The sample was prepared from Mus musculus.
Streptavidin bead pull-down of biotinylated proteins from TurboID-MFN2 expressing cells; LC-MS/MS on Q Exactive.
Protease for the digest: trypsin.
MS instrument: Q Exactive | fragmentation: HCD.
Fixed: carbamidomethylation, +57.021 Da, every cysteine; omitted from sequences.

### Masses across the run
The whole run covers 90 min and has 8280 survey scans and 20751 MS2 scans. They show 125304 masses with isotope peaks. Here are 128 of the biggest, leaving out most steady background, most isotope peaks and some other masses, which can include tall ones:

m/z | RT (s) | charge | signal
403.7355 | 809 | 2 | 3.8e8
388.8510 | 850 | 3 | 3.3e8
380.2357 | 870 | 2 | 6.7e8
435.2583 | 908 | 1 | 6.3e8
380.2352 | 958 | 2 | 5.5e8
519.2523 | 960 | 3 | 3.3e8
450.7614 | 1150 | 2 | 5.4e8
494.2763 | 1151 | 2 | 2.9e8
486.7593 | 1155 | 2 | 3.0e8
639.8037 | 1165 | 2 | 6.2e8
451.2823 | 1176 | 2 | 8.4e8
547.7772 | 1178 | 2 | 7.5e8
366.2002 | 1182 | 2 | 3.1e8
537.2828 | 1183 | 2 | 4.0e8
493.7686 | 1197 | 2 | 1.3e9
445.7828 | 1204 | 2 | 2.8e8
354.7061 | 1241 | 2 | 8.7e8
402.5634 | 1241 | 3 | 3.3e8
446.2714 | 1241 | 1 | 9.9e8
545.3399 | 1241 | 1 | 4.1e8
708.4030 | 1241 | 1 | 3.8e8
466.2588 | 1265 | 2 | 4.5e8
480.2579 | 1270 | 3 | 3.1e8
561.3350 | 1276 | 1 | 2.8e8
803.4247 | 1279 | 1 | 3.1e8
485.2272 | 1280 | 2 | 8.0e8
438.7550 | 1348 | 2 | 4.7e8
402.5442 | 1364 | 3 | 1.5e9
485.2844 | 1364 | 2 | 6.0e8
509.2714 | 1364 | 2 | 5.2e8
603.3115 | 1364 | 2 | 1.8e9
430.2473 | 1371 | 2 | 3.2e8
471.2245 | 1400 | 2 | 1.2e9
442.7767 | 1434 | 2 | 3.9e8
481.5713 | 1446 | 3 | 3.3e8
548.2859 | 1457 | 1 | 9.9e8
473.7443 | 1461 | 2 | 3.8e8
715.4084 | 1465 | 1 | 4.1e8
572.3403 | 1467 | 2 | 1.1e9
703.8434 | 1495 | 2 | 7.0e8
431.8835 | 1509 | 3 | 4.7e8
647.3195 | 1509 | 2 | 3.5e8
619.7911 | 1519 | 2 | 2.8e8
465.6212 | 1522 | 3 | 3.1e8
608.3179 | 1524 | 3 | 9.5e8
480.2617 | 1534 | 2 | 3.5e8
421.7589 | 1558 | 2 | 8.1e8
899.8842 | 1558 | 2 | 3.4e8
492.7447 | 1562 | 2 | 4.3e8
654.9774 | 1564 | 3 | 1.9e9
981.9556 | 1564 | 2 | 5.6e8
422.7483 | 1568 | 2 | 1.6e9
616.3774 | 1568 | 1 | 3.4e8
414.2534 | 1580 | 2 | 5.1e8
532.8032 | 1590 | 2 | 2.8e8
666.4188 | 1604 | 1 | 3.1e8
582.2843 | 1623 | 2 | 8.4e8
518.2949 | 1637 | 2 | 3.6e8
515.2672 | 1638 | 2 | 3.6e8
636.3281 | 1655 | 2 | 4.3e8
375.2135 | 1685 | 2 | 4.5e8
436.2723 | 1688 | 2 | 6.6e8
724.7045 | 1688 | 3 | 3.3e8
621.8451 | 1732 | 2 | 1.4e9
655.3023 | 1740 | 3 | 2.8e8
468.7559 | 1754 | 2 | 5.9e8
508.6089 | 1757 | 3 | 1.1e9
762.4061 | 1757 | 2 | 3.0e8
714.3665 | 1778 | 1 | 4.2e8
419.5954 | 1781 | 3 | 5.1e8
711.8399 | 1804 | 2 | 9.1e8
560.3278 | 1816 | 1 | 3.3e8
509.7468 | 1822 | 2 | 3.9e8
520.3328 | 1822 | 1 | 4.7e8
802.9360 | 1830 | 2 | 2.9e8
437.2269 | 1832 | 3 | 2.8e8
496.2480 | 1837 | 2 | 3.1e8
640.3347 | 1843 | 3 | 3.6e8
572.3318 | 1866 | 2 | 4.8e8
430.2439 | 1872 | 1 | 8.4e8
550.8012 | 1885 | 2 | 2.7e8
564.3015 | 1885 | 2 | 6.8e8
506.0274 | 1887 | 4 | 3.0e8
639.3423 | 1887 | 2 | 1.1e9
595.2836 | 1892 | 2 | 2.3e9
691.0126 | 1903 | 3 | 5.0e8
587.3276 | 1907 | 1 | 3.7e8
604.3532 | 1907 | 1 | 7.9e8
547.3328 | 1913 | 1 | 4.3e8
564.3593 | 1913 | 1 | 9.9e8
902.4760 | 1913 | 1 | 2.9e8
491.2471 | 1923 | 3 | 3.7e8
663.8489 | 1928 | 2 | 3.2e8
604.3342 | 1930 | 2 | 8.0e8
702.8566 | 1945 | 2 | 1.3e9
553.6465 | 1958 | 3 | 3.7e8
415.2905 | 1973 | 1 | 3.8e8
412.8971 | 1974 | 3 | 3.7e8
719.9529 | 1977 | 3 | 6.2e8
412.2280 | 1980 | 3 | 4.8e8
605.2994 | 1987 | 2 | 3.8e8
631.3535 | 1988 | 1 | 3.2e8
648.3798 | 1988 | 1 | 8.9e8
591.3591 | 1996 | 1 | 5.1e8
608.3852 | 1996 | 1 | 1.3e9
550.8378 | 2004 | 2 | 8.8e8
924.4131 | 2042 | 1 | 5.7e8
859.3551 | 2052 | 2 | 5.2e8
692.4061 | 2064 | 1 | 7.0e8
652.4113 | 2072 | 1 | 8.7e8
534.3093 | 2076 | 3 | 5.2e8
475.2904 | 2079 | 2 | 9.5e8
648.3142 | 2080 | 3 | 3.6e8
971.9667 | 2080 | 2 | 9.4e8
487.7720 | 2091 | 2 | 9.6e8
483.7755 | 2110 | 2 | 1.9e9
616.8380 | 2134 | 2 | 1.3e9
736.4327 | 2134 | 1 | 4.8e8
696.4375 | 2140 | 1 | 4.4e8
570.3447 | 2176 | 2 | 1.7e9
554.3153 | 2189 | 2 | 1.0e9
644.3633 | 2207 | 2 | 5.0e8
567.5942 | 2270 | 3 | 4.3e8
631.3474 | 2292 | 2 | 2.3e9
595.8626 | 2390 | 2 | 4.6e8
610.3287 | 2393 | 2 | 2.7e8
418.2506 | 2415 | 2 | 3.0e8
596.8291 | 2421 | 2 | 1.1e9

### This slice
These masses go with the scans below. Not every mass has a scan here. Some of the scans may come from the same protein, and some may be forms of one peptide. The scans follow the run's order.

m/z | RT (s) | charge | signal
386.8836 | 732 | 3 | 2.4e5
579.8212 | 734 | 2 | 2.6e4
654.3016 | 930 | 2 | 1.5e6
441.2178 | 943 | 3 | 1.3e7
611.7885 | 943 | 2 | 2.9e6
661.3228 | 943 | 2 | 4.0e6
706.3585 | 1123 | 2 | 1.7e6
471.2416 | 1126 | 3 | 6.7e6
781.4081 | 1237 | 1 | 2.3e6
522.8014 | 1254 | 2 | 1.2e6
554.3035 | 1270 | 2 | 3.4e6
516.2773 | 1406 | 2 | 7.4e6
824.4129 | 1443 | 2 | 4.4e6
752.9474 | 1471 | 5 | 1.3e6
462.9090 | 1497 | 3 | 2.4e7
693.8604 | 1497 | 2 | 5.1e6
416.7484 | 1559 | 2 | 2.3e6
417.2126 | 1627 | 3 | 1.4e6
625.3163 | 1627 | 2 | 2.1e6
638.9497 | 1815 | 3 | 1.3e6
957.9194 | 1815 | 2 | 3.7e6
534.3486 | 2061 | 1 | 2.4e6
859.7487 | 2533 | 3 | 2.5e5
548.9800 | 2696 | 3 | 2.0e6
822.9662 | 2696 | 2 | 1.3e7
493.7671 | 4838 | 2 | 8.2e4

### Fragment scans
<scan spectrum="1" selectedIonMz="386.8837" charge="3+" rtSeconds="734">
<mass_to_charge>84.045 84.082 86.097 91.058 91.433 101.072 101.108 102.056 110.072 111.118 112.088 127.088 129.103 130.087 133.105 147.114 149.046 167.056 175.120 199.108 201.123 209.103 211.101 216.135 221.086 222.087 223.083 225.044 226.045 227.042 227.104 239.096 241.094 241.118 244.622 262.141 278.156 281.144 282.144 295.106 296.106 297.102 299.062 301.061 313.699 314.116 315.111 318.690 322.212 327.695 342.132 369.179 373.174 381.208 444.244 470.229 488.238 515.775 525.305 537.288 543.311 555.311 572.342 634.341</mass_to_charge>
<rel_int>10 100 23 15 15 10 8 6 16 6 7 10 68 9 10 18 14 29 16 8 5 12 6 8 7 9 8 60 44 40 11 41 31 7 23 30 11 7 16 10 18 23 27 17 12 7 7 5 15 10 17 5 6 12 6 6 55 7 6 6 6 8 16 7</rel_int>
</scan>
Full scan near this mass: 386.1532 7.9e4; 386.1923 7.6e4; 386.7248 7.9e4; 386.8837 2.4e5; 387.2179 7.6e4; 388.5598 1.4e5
Candidates, best first: {"KEVSKVPEDK": "99%"}
Fragment annotation:
* 84.045 = immonium E-H2O
* 84.082 = immonium K-NH3
* 101.108 = a1
* 102.056 = immonium E
* 129.103 = y1-H2O
* 130.087 = y1-NH3
* 147.114 = y1
* 241.118 = b2-NH3
* 244.622 = y4++
* 262.141 = y2
* 327.695 = b6-NH3++
* 342.132 = internal PED
* 373.174 = y3-H2O
* 381.208 = precursor-NH3+++
* 444.244 = b4
* 470.229 = y4-H2O
* 488.238 = y4
* 515.775 = y9++
* 555.311 = b5-NH3
* 572.342 = b5

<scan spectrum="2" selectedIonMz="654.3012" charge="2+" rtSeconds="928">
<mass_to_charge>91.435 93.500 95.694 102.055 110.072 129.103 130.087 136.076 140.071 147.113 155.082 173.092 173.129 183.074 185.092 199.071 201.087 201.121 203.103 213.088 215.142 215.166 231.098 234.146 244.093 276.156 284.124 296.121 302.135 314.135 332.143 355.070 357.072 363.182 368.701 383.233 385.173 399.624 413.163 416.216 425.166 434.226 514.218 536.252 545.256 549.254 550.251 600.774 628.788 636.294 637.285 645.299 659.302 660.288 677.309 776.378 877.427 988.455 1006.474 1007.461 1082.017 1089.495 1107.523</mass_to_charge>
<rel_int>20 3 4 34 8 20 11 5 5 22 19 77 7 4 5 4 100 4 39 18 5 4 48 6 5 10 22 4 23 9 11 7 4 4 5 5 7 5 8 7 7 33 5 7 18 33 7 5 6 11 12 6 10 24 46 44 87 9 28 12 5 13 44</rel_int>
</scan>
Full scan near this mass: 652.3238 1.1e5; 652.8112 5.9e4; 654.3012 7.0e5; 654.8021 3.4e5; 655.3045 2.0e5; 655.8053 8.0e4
Candidates, best first: {"AETETVQDGTEK": "99%"}
Fragment annotation:
* 102.055 = immonium E
* 129.103 = y1-H2O
* 130.087 = y1-NH3
* 147.113 = y1
* 173.092 = a2
* 183.074 = b2-H2O
* 201.087 = b2
* 203.103 = internal ET-CO
* 213.088 = internal ET-H2O
* 231.098 = internal ET
* 244.093 = internal QD
* 276.156 = y2
* 284.124 = b3-H2O
* 302.135 = b3
* 314.135 = internal TET-H2O
* 332.143 = internal TET
* 413.163 = b4-H2O
* 416.216 = y4-H2O
* 434.226 = y4
* 514.218 = b5-H2O
* 545.256 = y10-H2O++
* 549.254 = y5
* 645.299 = precursor-H2O++
* 659.302 = y6-H2O
* 660.288 = y6-NH3
* 677.309 = y6
* 776.378 = y7
* 877.427 = y8
* 988.455 = y9-H2O
* 1006.474 = y9
* 1089.495 = y10-H2O
* 1107.523 = y10

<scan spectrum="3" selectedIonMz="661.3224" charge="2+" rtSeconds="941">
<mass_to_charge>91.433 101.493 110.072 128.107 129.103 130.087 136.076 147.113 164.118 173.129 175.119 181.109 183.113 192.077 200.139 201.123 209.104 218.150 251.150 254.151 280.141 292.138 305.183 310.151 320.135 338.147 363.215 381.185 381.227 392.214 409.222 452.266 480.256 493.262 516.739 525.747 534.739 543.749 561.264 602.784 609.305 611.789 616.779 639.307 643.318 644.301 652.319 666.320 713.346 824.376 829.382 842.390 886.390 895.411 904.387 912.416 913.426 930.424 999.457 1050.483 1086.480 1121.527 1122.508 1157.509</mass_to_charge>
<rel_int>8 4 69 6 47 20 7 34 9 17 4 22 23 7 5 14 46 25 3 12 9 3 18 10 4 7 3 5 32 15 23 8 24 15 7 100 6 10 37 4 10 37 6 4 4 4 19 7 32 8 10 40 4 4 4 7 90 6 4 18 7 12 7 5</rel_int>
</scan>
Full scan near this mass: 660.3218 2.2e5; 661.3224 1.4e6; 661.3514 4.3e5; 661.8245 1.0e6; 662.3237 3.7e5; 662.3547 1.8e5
Candidates, best first: {"VTAHAEGYTSSAK": "99%"}
Fragment annotation:
* 110.072 = immonium H
* 129.103 = y1-H2O
* 130.087 = y1-NH3
* 136.076 = immonium Y
* 147.113 = y1
* 173.129 = a2
* 181.109 = internal AH-CO
* 183.113 = b2-H2O
* 200.139 = y2-H2O
* 201.123 = b2
* 209.104 = internal AH
* 218.150 = y2
* 254.151 = b3-H2O
* 280.141 = internal AHA
* 292.138 = internal TAH-H2O
* 305.183 = y3
* 310.151 = internal TAH
* 320.135 = internal HAE-H2O
* 338.147 = internal HAE
* 381.185 = internal TAHA
* 381.227 = a4
* 392.214 = y4
* 409.222 = b4
* 480.256 = b5
* 493.262 = y5
* 516.739 = y10-H2O++
* 525.747 = y10++
* 543.749 = b11-H2O++
* 561.264 = y11++
* 602.784 = y12-H2O++
* 609.305 = b6
* 611.789 = y12++
* 652.319 = precursor-H2O++
* 666.320 = b7
* 713.346 = y7
* 824.376 = y8-H2O
* 829.382 = b8
* 842.390 = y8
* 895.411 = y9-H2O
* 912.416 = b9-H2O
* 913.426 = y9
* 930.424 = b9
* 999.457 = b10-H2O
* 1050.483 = y10
* 1086.480 = b11-H2O
* 1121.527 = y11

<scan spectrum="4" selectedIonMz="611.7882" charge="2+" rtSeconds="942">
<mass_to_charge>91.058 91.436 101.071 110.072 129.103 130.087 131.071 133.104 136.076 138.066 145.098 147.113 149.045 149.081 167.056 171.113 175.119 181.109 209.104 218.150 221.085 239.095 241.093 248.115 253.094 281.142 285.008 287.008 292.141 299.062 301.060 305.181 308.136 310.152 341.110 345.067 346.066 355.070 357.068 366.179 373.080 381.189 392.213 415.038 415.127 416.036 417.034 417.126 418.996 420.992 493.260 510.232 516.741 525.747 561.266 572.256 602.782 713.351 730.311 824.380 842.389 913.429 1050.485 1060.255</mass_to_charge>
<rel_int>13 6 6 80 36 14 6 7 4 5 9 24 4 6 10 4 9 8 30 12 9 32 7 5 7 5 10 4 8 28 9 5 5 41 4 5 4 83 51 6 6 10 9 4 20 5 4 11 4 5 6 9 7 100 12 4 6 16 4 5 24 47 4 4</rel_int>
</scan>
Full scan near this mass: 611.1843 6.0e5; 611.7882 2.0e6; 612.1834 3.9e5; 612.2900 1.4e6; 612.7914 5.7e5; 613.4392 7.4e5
Compared with scan 3, this peptide measures about 99.07 Da lighter. The two peak together, so the shorter may have broken off the longer in the ion source. The peaks in common include scan 3's y4, y5, y7, y8, y9, y10, y10++ and y11++. Moved by the same mass: scan 3's b4 to 310.152 (b3 here), b5 to 381.189 (b4 here), b6 to 510.232 (b5 here), b8 to 730.311 (b7 here).
Candidates, best first: {"TAHAEGYTSSAK": "99%"}
Fragment annotation:
* 110.072 = immonium H
* 129.103 = y1-H2O
* 130.087 = y1-NH3
* 136.076 = immonium Y
* 145.098 = a2
* 147.113 = y1
* 181.109 = internal AH-CO
* 209.104 = internal AH
* 218.150 = y2
* 292.141 = b3-H2O
* 305.181 = y3
* 310.152 = b3
* 381.189 = b4
* 392.213 = y4
* 493.260 = y5
* 510.232 = b5
* 516.741 = y10-H2O++
* 525.747 = y10++
* 561.266 = y11++
* 602.782 = precursor-H2O++
* 713.351 = y7
* 730.311 = b7
* 824.380 = y8-H2O
* 842.389 = y8
* 913.429 = y9
* 1050.485 = y10

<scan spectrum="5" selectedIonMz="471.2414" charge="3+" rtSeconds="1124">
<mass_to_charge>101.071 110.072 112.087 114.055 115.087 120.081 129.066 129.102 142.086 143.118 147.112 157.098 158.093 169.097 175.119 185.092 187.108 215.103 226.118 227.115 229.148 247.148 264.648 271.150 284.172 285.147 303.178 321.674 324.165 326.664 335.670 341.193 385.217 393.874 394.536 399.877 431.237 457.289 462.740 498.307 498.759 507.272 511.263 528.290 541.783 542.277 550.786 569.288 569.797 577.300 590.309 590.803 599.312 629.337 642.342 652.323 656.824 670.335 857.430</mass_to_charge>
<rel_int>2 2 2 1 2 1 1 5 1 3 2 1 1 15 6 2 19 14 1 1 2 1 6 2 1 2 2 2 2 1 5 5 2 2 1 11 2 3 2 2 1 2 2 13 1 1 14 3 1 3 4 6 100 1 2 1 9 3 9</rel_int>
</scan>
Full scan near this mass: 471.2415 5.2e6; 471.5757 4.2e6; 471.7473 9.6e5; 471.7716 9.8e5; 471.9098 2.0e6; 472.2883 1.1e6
Candidates, best first: {"VDPSRPMTPQQR": "99%"}
Fragment annotation:
* 101.071 = immonium Q
* 112.087 = immonium R-NH3
* 157.098 = internal PS-CO
* 158.093 = y1-NH3
* 175.119 = y1
* 185.092 = internal PS
* 187.108 = a2
* 215.103 = b2
* 226.118 = internal PQ
* 264.648 = y4++
* 303.178 = y2
* 341.193 = internal PSR
* 399.877 = y10+++
* 431.237 = y3
* 498.759 = y8-NH3++
* 507.272 = y8++
* 511.263 = y4-NH3
* 528.290 = y4
* 541.783 = y9-H2O++
* 542.277 = y9-NH3++
* 550.786 = y9++
* 569.288 = internal PSRPM
* 590.309 = y10-H2O++
* 590.803 = y10-NH3++
* 599.312 = y10++
* 629.337 = y5
* 656.824 = y11++
* 670.335 = internal PSRPMT
* 857.430 = y7

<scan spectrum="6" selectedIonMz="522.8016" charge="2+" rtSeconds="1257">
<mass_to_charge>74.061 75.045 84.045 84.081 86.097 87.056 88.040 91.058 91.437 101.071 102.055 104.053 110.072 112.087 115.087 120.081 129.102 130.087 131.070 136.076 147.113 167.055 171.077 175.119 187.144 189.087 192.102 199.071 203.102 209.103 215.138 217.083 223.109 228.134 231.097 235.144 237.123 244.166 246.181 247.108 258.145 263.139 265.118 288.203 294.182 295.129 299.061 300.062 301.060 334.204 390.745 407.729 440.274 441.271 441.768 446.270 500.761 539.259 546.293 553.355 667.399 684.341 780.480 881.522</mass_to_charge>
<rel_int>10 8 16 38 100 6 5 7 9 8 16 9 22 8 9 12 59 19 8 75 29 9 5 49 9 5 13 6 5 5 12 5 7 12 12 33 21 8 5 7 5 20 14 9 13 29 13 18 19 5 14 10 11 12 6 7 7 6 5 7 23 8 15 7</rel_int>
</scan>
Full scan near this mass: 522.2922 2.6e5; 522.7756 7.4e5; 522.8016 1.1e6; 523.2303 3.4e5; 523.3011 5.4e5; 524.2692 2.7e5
Candidates, best first: {"YTINIHKR": "99%"}
Fragment annotation:
* 74.061 = immonium T
* 84.081 = immonium K-NH3
* 86.097 = immonium L/I
* 87.056 = immonium N
* 110.072 = immonium H
* 112.087 = immonium R-NH3
* 136.076 = immonium Y
* 175.119 = y1
* 237.123 = a2
* 247.108 = b2-H2O
* 265.118 = b2
* 334.204 = y5++
* 390.745 = y6++
* 440.274 = y3
* 441.271 = y7++
* 553.355 = y4
* 667.399 = y5
* 780.480 = y6
* 881.522 = y7

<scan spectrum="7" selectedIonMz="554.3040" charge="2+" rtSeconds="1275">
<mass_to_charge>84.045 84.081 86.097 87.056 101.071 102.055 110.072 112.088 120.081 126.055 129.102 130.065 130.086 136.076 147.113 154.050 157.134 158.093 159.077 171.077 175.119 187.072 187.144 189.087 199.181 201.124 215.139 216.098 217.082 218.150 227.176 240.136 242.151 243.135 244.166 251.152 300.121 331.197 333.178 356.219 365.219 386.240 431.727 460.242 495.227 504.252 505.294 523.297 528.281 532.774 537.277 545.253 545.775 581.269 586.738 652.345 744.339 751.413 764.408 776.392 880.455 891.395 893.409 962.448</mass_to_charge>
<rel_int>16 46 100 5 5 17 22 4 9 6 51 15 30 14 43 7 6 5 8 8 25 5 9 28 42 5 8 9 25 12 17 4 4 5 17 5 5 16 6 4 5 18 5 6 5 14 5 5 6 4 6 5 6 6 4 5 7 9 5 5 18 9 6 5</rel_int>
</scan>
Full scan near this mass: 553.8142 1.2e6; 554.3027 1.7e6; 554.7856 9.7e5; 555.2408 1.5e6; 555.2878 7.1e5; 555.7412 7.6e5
Candidates, best first: unidentified

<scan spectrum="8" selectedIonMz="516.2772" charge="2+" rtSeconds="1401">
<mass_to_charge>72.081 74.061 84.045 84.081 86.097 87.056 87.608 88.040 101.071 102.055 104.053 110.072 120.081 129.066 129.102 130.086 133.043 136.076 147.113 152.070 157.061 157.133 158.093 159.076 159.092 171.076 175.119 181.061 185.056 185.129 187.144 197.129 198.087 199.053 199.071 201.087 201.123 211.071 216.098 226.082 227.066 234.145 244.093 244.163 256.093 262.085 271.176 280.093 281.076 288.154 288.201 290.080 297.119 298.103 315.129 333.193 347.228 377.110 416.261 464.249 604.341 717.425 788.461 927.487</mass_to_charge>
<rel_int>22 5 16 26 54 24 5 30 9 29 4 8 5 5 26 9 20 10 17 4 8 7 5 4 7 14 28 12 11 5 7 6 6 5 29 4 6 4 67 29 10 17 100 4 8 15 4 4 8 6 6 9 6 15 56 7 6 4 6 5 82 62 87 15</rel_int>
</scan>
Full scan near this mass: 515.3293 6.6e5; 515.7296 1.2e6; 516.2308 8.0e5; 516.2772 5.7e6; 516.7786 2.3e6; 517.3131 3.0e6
Candidates, best first: {"NEALSTQLR": "99%"}
Fragment annotation:
* 74.061 = immonium T
* 84.045 = immonium E-H2O
* 86.097 = immonium L/I
* 87.056 = a1
* 101.071 = immonium Q
* 102.055 = immonium E
* 157.133 = internal AL-CO
* 158.093 = y1-NH3
* 175.119 = y1
* 185.129 = internal AL
* 201.087 = internal EA
* 201.123 = internal LS
* 216.098 = a2
* 226.082 = b2-H2O
* 227.066 = b2-NH3
* 244.093 = b2
* 271.176 = y2-NH3
* 288.201 = y2
* 297.119 = b3-H2O
* 298.103 = b3-NH3
* 315.129 = b3
* 416.261 = y3
* 604.341 = y5
* 717.425 = y6
* 788.461 = y7

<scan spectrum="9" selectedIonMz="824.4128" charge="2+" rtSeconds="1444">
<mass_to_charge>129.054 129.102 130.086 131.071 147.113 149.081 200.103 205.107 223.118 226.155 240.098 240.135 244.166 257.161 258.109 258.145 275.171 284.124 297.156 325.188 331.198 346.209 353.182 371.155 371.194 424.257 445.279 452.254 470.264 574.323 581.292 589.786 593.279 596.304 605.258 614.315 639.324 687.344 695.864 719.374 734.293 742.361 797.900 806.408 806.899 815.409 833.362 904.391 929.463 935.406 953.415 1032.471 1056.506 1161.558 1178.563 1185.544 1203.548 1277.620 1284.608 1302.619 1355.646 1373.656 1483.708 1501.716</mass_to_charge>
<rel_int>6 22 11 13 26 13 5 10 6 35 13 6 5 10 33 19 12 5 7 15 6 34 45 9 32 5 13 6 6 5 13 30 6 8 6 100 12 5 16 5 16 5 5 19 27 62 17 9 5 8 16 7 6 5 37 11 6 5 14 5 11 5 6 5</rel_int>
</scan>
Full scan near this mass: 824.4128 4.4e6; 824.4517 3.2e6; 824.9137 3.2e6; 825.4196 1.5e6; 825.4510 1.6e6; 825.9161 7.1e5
Candidates, best first: {"QEIVGFEAKNCQPK": "75%"}
Fragment annotation:
* 129.102 = y1-H2O
* 130.086 = y1-NH3
* 147.113 = y1
* 226.155 = y2-H2O
* 240.098 = b2-H2O
* 244.166 = y2
* 258.109 = b2
* 353.182 = b3-H2O
* 371.194 = b3
* 452.254 = b4-H2O
* 470.264 = b4
* 589.786 = y10++
* 639.324 = y11++
* 687.344 = y12-NH3++
* 695.864 = y12++
* 742.361 = b13-H2O++
* 815.409 = precursor-H2O++
* 1178.563 = y10
* 1277.620 = y11
* 1483.708 = b13-H2O
* 1501.716 = b13

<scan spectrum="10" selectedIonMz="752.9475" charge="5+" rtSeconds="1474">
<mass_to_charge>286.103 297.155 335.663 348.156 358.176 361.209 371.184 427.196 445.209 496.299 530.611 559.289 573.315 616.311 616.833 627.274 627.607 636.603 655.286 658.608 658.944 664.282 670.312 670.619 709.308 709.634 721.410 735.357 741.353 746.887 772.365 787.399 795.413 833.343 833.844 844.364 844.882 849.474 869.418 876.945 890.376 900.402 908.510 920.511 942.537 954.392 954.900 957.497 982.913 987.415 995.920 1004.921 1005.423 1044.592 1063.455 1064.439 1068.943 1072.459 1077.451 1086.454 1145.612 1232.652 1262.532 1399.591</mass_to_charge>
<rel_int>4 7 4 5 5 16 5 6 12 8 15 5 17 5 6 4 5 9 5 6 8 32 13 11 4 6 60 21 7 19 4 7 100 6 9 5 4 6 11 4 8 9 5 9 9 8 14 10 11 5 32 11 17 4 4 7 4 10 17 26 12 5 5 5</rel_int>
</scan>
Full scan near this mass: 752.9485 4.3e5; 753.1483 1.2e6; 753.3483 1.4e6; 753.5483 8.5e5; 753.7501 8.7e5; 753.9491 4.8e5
Candidates, best first: {"SSEPVREDSSGMHHENQTYPPYSPQAQPQAIHR": "90%"}
Fragment annotation:
* 286.103 = b3-H2O
* 297.155 = internal PQA
* 348.156 = internal PYS
* 358.176 = internal YPP
* 361.209 = y6++
* 445.209 = internal PPYS
* 496.299 = y4
* 530.611 = y14+++
* 573.315 = y10++
* 616.833 = y11++
* 636.603 = b17+++
* 721.410 = y6
* 746.887 = y13++
* 795.413 = y14++
* 833.343 = b15++
* 833.844 = b15++ isotope
* 849.474 = y7
* 876.945 = y15++
* 890.376 = b16++
* 900.402 = b8
* 920.511 = y8
* 954.392 = b17++
* 954.900 = b17++ isotope
* 995.920 = b18-H2O++
* 1004.921 = b18++
* 1005.423 = b18++ isotope
* 1077.451 = b19-H2O++
* 1086.454 = b19++
* 1145.612 = y10
* 1232.652 = y11
* 1262.532 = b12
* 1399.591 = b13

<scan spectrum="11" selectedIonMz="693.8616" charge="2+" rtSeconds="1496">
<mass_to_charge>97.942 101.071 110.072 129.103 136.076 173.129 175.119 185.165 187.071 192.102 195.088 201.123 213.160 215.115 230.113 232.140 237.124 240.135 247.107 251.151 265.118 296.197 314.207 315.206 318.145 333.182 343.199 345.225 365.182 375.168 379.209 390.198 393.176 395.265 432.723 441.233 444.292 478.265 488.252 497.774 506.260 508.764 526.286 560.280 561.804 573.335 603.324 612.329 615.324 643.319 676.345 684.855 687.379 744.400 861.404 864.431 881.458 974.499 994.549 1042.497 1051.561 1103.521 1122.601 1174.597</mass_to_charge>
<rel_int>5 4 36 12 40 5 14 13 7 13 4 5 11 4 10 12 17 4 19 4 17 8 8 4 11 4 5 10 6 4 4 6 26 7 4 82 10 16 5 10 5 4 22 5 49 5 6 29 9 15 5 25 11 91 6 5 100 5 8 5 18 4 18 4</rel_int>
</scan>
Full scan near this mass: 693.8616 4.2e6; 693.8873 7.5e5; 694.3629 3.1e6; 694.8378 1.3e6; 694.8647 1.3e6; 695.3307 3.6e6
Candidates, best first: {"YTAGIHGNEVLGR": "99%"}
Fragment annotation:
* 110.072 = immonium H
* 136.076 = immonium Y
* 175.119 = y1
* 185.165 = internal VL-CO
* 195.088 = internal HG
* 213.160 = internal VL
* 215.115 = y2-NH3
* 230.113 = internal TAG
* 232.140 = y2
* 237.124 = a2
* 247.107 = b2-H2O
* 251.151 = internal IH
* 265.118 = b2
* 318.145 = b3-H2O
* 343.199 = internal TAGI
* 345.225 = y3
* 365.182 = a4
* 375.168 = b4-H2O
* 379.209 = internal AGIH
* 393.176 = b4
* 432.723 = y8-NH3++
* 441.233 = y8++
* 444.292 = y4
* 478.265 = a5
* 488.252 = b5-H2O
* 497.774 = y9++
* 506.260 = b5
* 526.286 = y10++
* 561.804 = y11++
* 573.335 = y5
* 603.324 = y12-H2O++
* 612.329 = y12++
* 615.324 = a6
* 643.319 = b6
* 684.855 = precursor-H2O++
* 687.379 = y6
* 744.400 = y7
* 864.431 = y8-NH3
* 881.458 = y8
* 994.549 = y9
* 1042.497 = b10
* 1051.561 = y10
* 1122.601 = y11

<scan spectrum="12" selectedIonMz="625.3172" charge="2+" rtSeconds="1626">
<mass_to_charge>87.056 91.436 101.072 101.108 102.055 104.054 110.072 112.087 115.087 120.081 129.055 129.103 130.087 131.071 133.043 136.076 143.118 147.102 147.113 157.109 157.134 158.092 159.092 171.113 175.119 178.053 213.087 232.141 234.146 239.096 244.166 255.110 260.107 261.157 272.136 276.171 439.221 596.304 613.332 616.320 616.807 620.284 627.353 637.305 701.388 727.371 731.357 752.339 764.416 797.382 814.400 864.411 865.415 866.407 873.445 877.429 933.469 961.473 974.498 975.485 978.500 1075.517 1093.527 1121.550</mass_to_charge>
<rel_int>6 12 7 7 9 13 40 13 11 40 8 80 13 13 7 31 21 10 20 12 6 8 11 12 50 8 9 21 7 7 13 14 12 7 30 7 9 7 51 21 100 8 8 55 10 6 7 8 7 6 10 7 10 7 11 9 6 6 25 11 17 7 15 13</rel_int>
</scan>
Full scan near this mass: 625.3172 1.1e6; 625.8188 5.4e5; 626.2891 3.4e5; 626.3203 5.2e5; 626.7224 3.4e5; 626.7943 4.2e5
Candidates, best first: {"RDLIDNSFNR": "99%"}
Fragment annotation:
* 87.056 = immonium N
* 112.087 = immonium R-NH3
* 120.081 = immonium F
* 157.109 = y1-H2O
* 158.092 = y1-NH3
* 175.119 = y1
* 255.110 = b2-NH3
* 272.136 = b2
* 596.304 = b5-NH3
* 613.332 = b5
* 616.807 = precursor-NH3++
* 620.284 = y5-NH3
* 637.305 = y5
* 727.371 = b6
* 797.382 = b7-NH3
* 814.400 = b7
* 865.415 = y7
* 961.473 = b8
* 978.500 = y8
* 1075.517 = b9
* 1093.527 = y9

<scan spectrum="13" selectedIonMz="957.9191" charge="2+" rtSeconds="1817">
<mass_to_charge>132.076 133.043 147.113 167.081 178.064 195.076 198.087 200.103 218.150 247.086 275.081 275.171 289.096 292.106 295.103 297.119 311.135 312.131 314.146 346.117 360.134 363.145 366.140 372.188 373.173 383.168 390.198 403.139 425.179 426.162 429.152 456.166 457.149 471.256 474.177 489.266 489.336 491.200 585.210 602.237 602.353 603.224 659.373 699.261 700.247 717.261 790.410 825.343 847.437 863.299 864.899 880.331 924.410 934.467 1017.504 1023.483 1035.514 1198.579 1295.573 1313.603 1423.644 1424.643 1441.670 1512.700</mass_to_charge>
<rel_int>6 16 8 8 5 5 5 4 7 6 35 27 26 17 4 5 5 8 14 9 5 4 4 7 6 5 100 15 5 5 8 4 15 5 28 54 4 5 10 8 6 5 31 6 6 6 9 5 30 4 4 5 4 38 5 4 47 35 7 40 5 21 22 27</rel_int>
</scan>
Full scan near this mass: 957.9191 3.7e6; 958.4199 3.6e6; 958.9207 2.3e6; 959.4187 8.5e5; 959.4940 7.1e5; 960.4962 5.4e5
Candidates, best first: {"GGCQAQDYTSGMGIVN(+0.98)GAK": "99%"}
Fragment annotation:
* 133.043 = immonium C(cam)
* 147.113 = y1
* 200.103 = internal QA
* 218.150 = y2
* 247.086 = a3
* 275.081 = b3
* 275.171 = y3
* 289.096 = internal CQ
* 346.117 = internal GCQ
* 360.134 = internal CQA
* 372.188 = y4-H2O
* 373.173 = y4-NH3
* 390.198 = y4
* 403.139 = b4
* 456.166 = b5-H2O
* 457.149 = b5-NH3
* 474.177 = b5
* 489.266 = y5
* 585.210 = b6-NH3
* 602.237 = b6
* 602.353 = y6
* 659.373 = y7
* 717.261 = b7
* 790.410 = y8
* 847.437 = y9
* 863.299 = b8-NH3
* 880.331 = b8
* 934.467 = y10
* 1017.504 = y11-H2O
* 1035.514 = y11
* 1198.579 = y12
* 1313.603 = y13
* 1423.644 = y14-H2O
* 1424.643 = y14-NH3
* 1441.670 = y14
* 1512.700 = y15

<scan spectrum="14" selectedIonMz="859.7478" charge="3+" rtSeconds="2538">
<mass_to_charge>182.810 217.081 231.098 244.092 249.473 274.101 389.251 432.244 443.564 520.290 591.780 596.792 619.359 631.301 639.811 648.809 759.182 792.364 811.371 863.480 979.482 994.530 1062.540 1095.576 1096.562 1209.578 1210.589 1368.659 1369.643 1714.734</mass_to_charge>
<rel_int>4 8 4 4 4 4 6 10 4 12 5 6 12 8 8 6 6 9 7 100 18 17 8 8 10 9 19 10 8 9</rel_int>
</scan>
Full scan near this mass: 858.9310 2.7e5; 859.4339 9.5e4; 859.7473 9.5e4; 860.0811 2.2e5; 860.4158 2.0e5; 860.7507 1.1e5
Candidates, best first: {"KGPPLGGGEGETESADTMPFVMLTR": "90%"}
Fragment annotation:
* 217.081 = internal ES
* 231.098 = internal ET
* 244.092 = internal GGE
* 274.101 = internal SAD
* 389.251 = y3
* 432.244 = y7++
* 520.290 = y4
* 596.792 = y10-H2O++
* 619.359 = y5
* 639.811 = b14-H2O++
* 648.809 = b14++
* 792.364 = b17++
* 863.480 = y7
* 979.482 = b11
* 994.530 = y8
* 1062.540 = b12-H2O
* 1095.576 = y9
* 1209.578 = b13
* 1210.589 = y10
* 1368.659 = y12
* 1714.734 = b18

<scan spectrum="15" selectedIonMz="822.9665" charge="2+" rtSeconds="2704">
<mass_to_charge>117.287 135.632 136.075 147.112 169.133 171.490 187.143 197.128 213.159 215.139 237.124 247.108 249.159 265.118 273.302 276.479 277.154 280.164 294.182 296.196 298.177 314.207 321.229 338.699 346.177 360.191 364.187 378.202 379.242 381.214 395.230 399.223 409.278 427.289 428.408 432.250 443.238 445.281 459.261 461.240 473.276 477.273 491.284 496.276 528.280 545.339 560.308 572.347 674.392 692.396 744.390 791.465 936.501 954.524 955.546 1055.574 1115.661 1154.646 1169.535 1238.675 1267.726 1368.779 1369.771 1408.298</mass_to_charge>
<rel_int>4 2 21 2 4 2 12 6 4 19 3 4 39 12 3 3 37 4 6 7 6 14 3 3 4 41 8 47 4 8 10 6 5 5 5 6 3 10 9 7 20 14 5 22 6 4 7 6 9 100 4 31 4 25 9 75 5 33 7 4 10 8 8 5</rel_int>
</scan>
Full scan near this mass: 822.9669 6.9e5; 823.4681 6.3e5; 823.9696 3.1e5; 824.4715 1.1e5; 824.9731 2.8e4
Candidates, best first: {"LYTLVTYVPVTTFK": "99%"}
Fragment annotation:
* 136.075 = immonium Y
* 147.112 = y1
* 169.133 = internal VP-CO
* 187.143 = internal TL-CO
* 197.128 = internal VP
* 213.159 = internal LV
* 215.139 = internal TL
* 237.124 = internal YT-CO
* 247.108 = internal YT-H2O
* 249.159 = a2
* 265.118 = internal YT
* 277.154 = b2
* 280.164 = internal PVT-H2O
* 294.182 = y2
* 296.196 = internal VPV
* 298.177 = internal PVT
* 314.207 = internal TLV
* 346.177 = internal VTY-H2O
* 360.191 = b3-H2O
* 364.187 = internal VTY
* 378.202 = b3
* 395.230 = y3
* 399.223 = internal PVTT
* 459.261 = internal YVPV
* 461.240 = internal TYVP
* 473.276 = b4-H2O
* 477.273 = internal YTLV
* 491.284 = b4
* 496.276 = y4
* 572.347 = b5-H2O
* 674.392 = y6-H2O
* 692.396 = y6
* 791.465 = y7
* 954.524 = y8
* 1055.574 = y9
* 1154.646 = y10
* 1267.726 = y11
* 1368.779 = y12
* 1369.771 = y12 isotope

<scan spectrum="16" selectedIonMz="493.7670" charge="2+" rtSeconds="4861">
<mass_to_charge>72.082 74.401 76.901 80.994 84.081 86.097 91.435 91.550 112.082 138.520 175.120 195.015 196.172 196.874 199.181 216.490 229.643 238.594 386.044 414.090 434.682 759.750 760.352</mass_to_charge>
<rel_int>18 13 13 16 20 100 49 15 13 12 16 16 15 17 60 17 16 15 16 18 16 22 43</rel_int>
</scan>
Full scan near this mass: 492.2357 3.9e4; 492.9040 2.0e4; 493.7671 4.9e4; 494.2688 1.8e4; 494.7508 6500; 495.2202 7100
Candidates, best first: no reliable match

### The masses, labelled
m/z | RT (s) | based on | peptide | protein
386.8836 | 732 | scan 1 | KEVSKVPEDK | Upf2
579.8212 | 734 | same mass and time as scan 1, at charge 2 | KEVSKVPEDK | Upf2
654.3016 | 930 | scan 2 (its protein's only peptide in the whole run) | AETETVQDGTEK | Krcc1 (rests on one peptide)
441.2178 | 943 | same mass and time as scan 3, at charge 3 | VTAHAEGYTSSAK | Aebp1
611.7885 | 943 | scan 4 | TAHAEGYTSSAK | Aebp1
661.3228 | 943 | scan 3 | VTAHAEGYTSSAK | Aebp1
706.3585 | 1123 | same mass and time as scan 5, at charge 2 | VDPSRPMTPQQR | Aebp1
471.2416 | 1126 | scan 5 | VDPSRPMTPQQR | Aebp1
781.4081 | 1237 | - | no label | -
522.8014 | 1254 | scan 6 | YTINIHKR | Rpl31
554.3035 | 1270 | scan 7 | no label | -
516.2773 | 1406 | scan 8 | NEALSTQLR | Qars1
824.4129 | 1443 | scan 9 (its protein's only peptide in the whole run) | QEIVGFEAKNCQPK (uncertain) | Slfn1, if the peptide is right (rests on one peptide)
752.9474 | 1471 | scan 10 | SSEPVREDSSGMHHENQTYPPYSPQAQPQAIHR | Tjp1
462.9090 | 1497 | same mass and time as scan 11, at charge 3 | YTAGIHGNEVLGR | Aebp1
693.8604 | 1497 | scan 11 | YTAGIHGNEVLGR | Aebp1
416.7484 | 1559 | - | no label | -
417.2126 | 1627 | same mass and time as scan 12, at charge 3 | RDLIDNSFNR | Ftsj3
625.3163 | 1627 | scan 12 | RDLIDNSFNR | Ftsj3
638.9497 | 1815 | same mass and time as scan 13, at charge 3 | GGCQAQDYTSGMGIVN(+0.98)GAK | Aebp1
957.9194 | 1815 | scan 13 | GGCQAQDYTSGMGIVN(+0.98)GAK | Aebp1
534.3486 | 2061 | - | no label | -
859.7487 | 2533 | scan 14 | KGPPLGGGEGETESADTMPFVMLTR | Upf2
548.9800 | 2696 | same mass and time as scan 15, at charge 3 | LYTLVTYVPVTTFK | Rpl31
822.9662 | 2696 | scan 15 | LYTLVTYVPVTTFK | Rpl31
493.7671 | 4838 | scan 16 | no label | -

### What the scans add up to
- Scans 1 and 14: 2 peptides of Regulator of nonsense transcripts 2 (Upf2, A2AT37). These scans cover residues 47-56 and 1149-1173 of its 1269 residues.
- Scans 3, 4, 5, 11 and 13: 5 peptides of Adipocyte enhancer-binding protein 1 (Aebp1, Q640N1). These scans cover residues 611-623, 823-841, 944-956 and 996-1007 of its 1128 residues.
- Scans 6 and 15: 2 peptides of Large ribosomal subunit protein eL31 (Rpl31, P62900). These scans cover residues 25-32 and 102-115 of its 125 residues.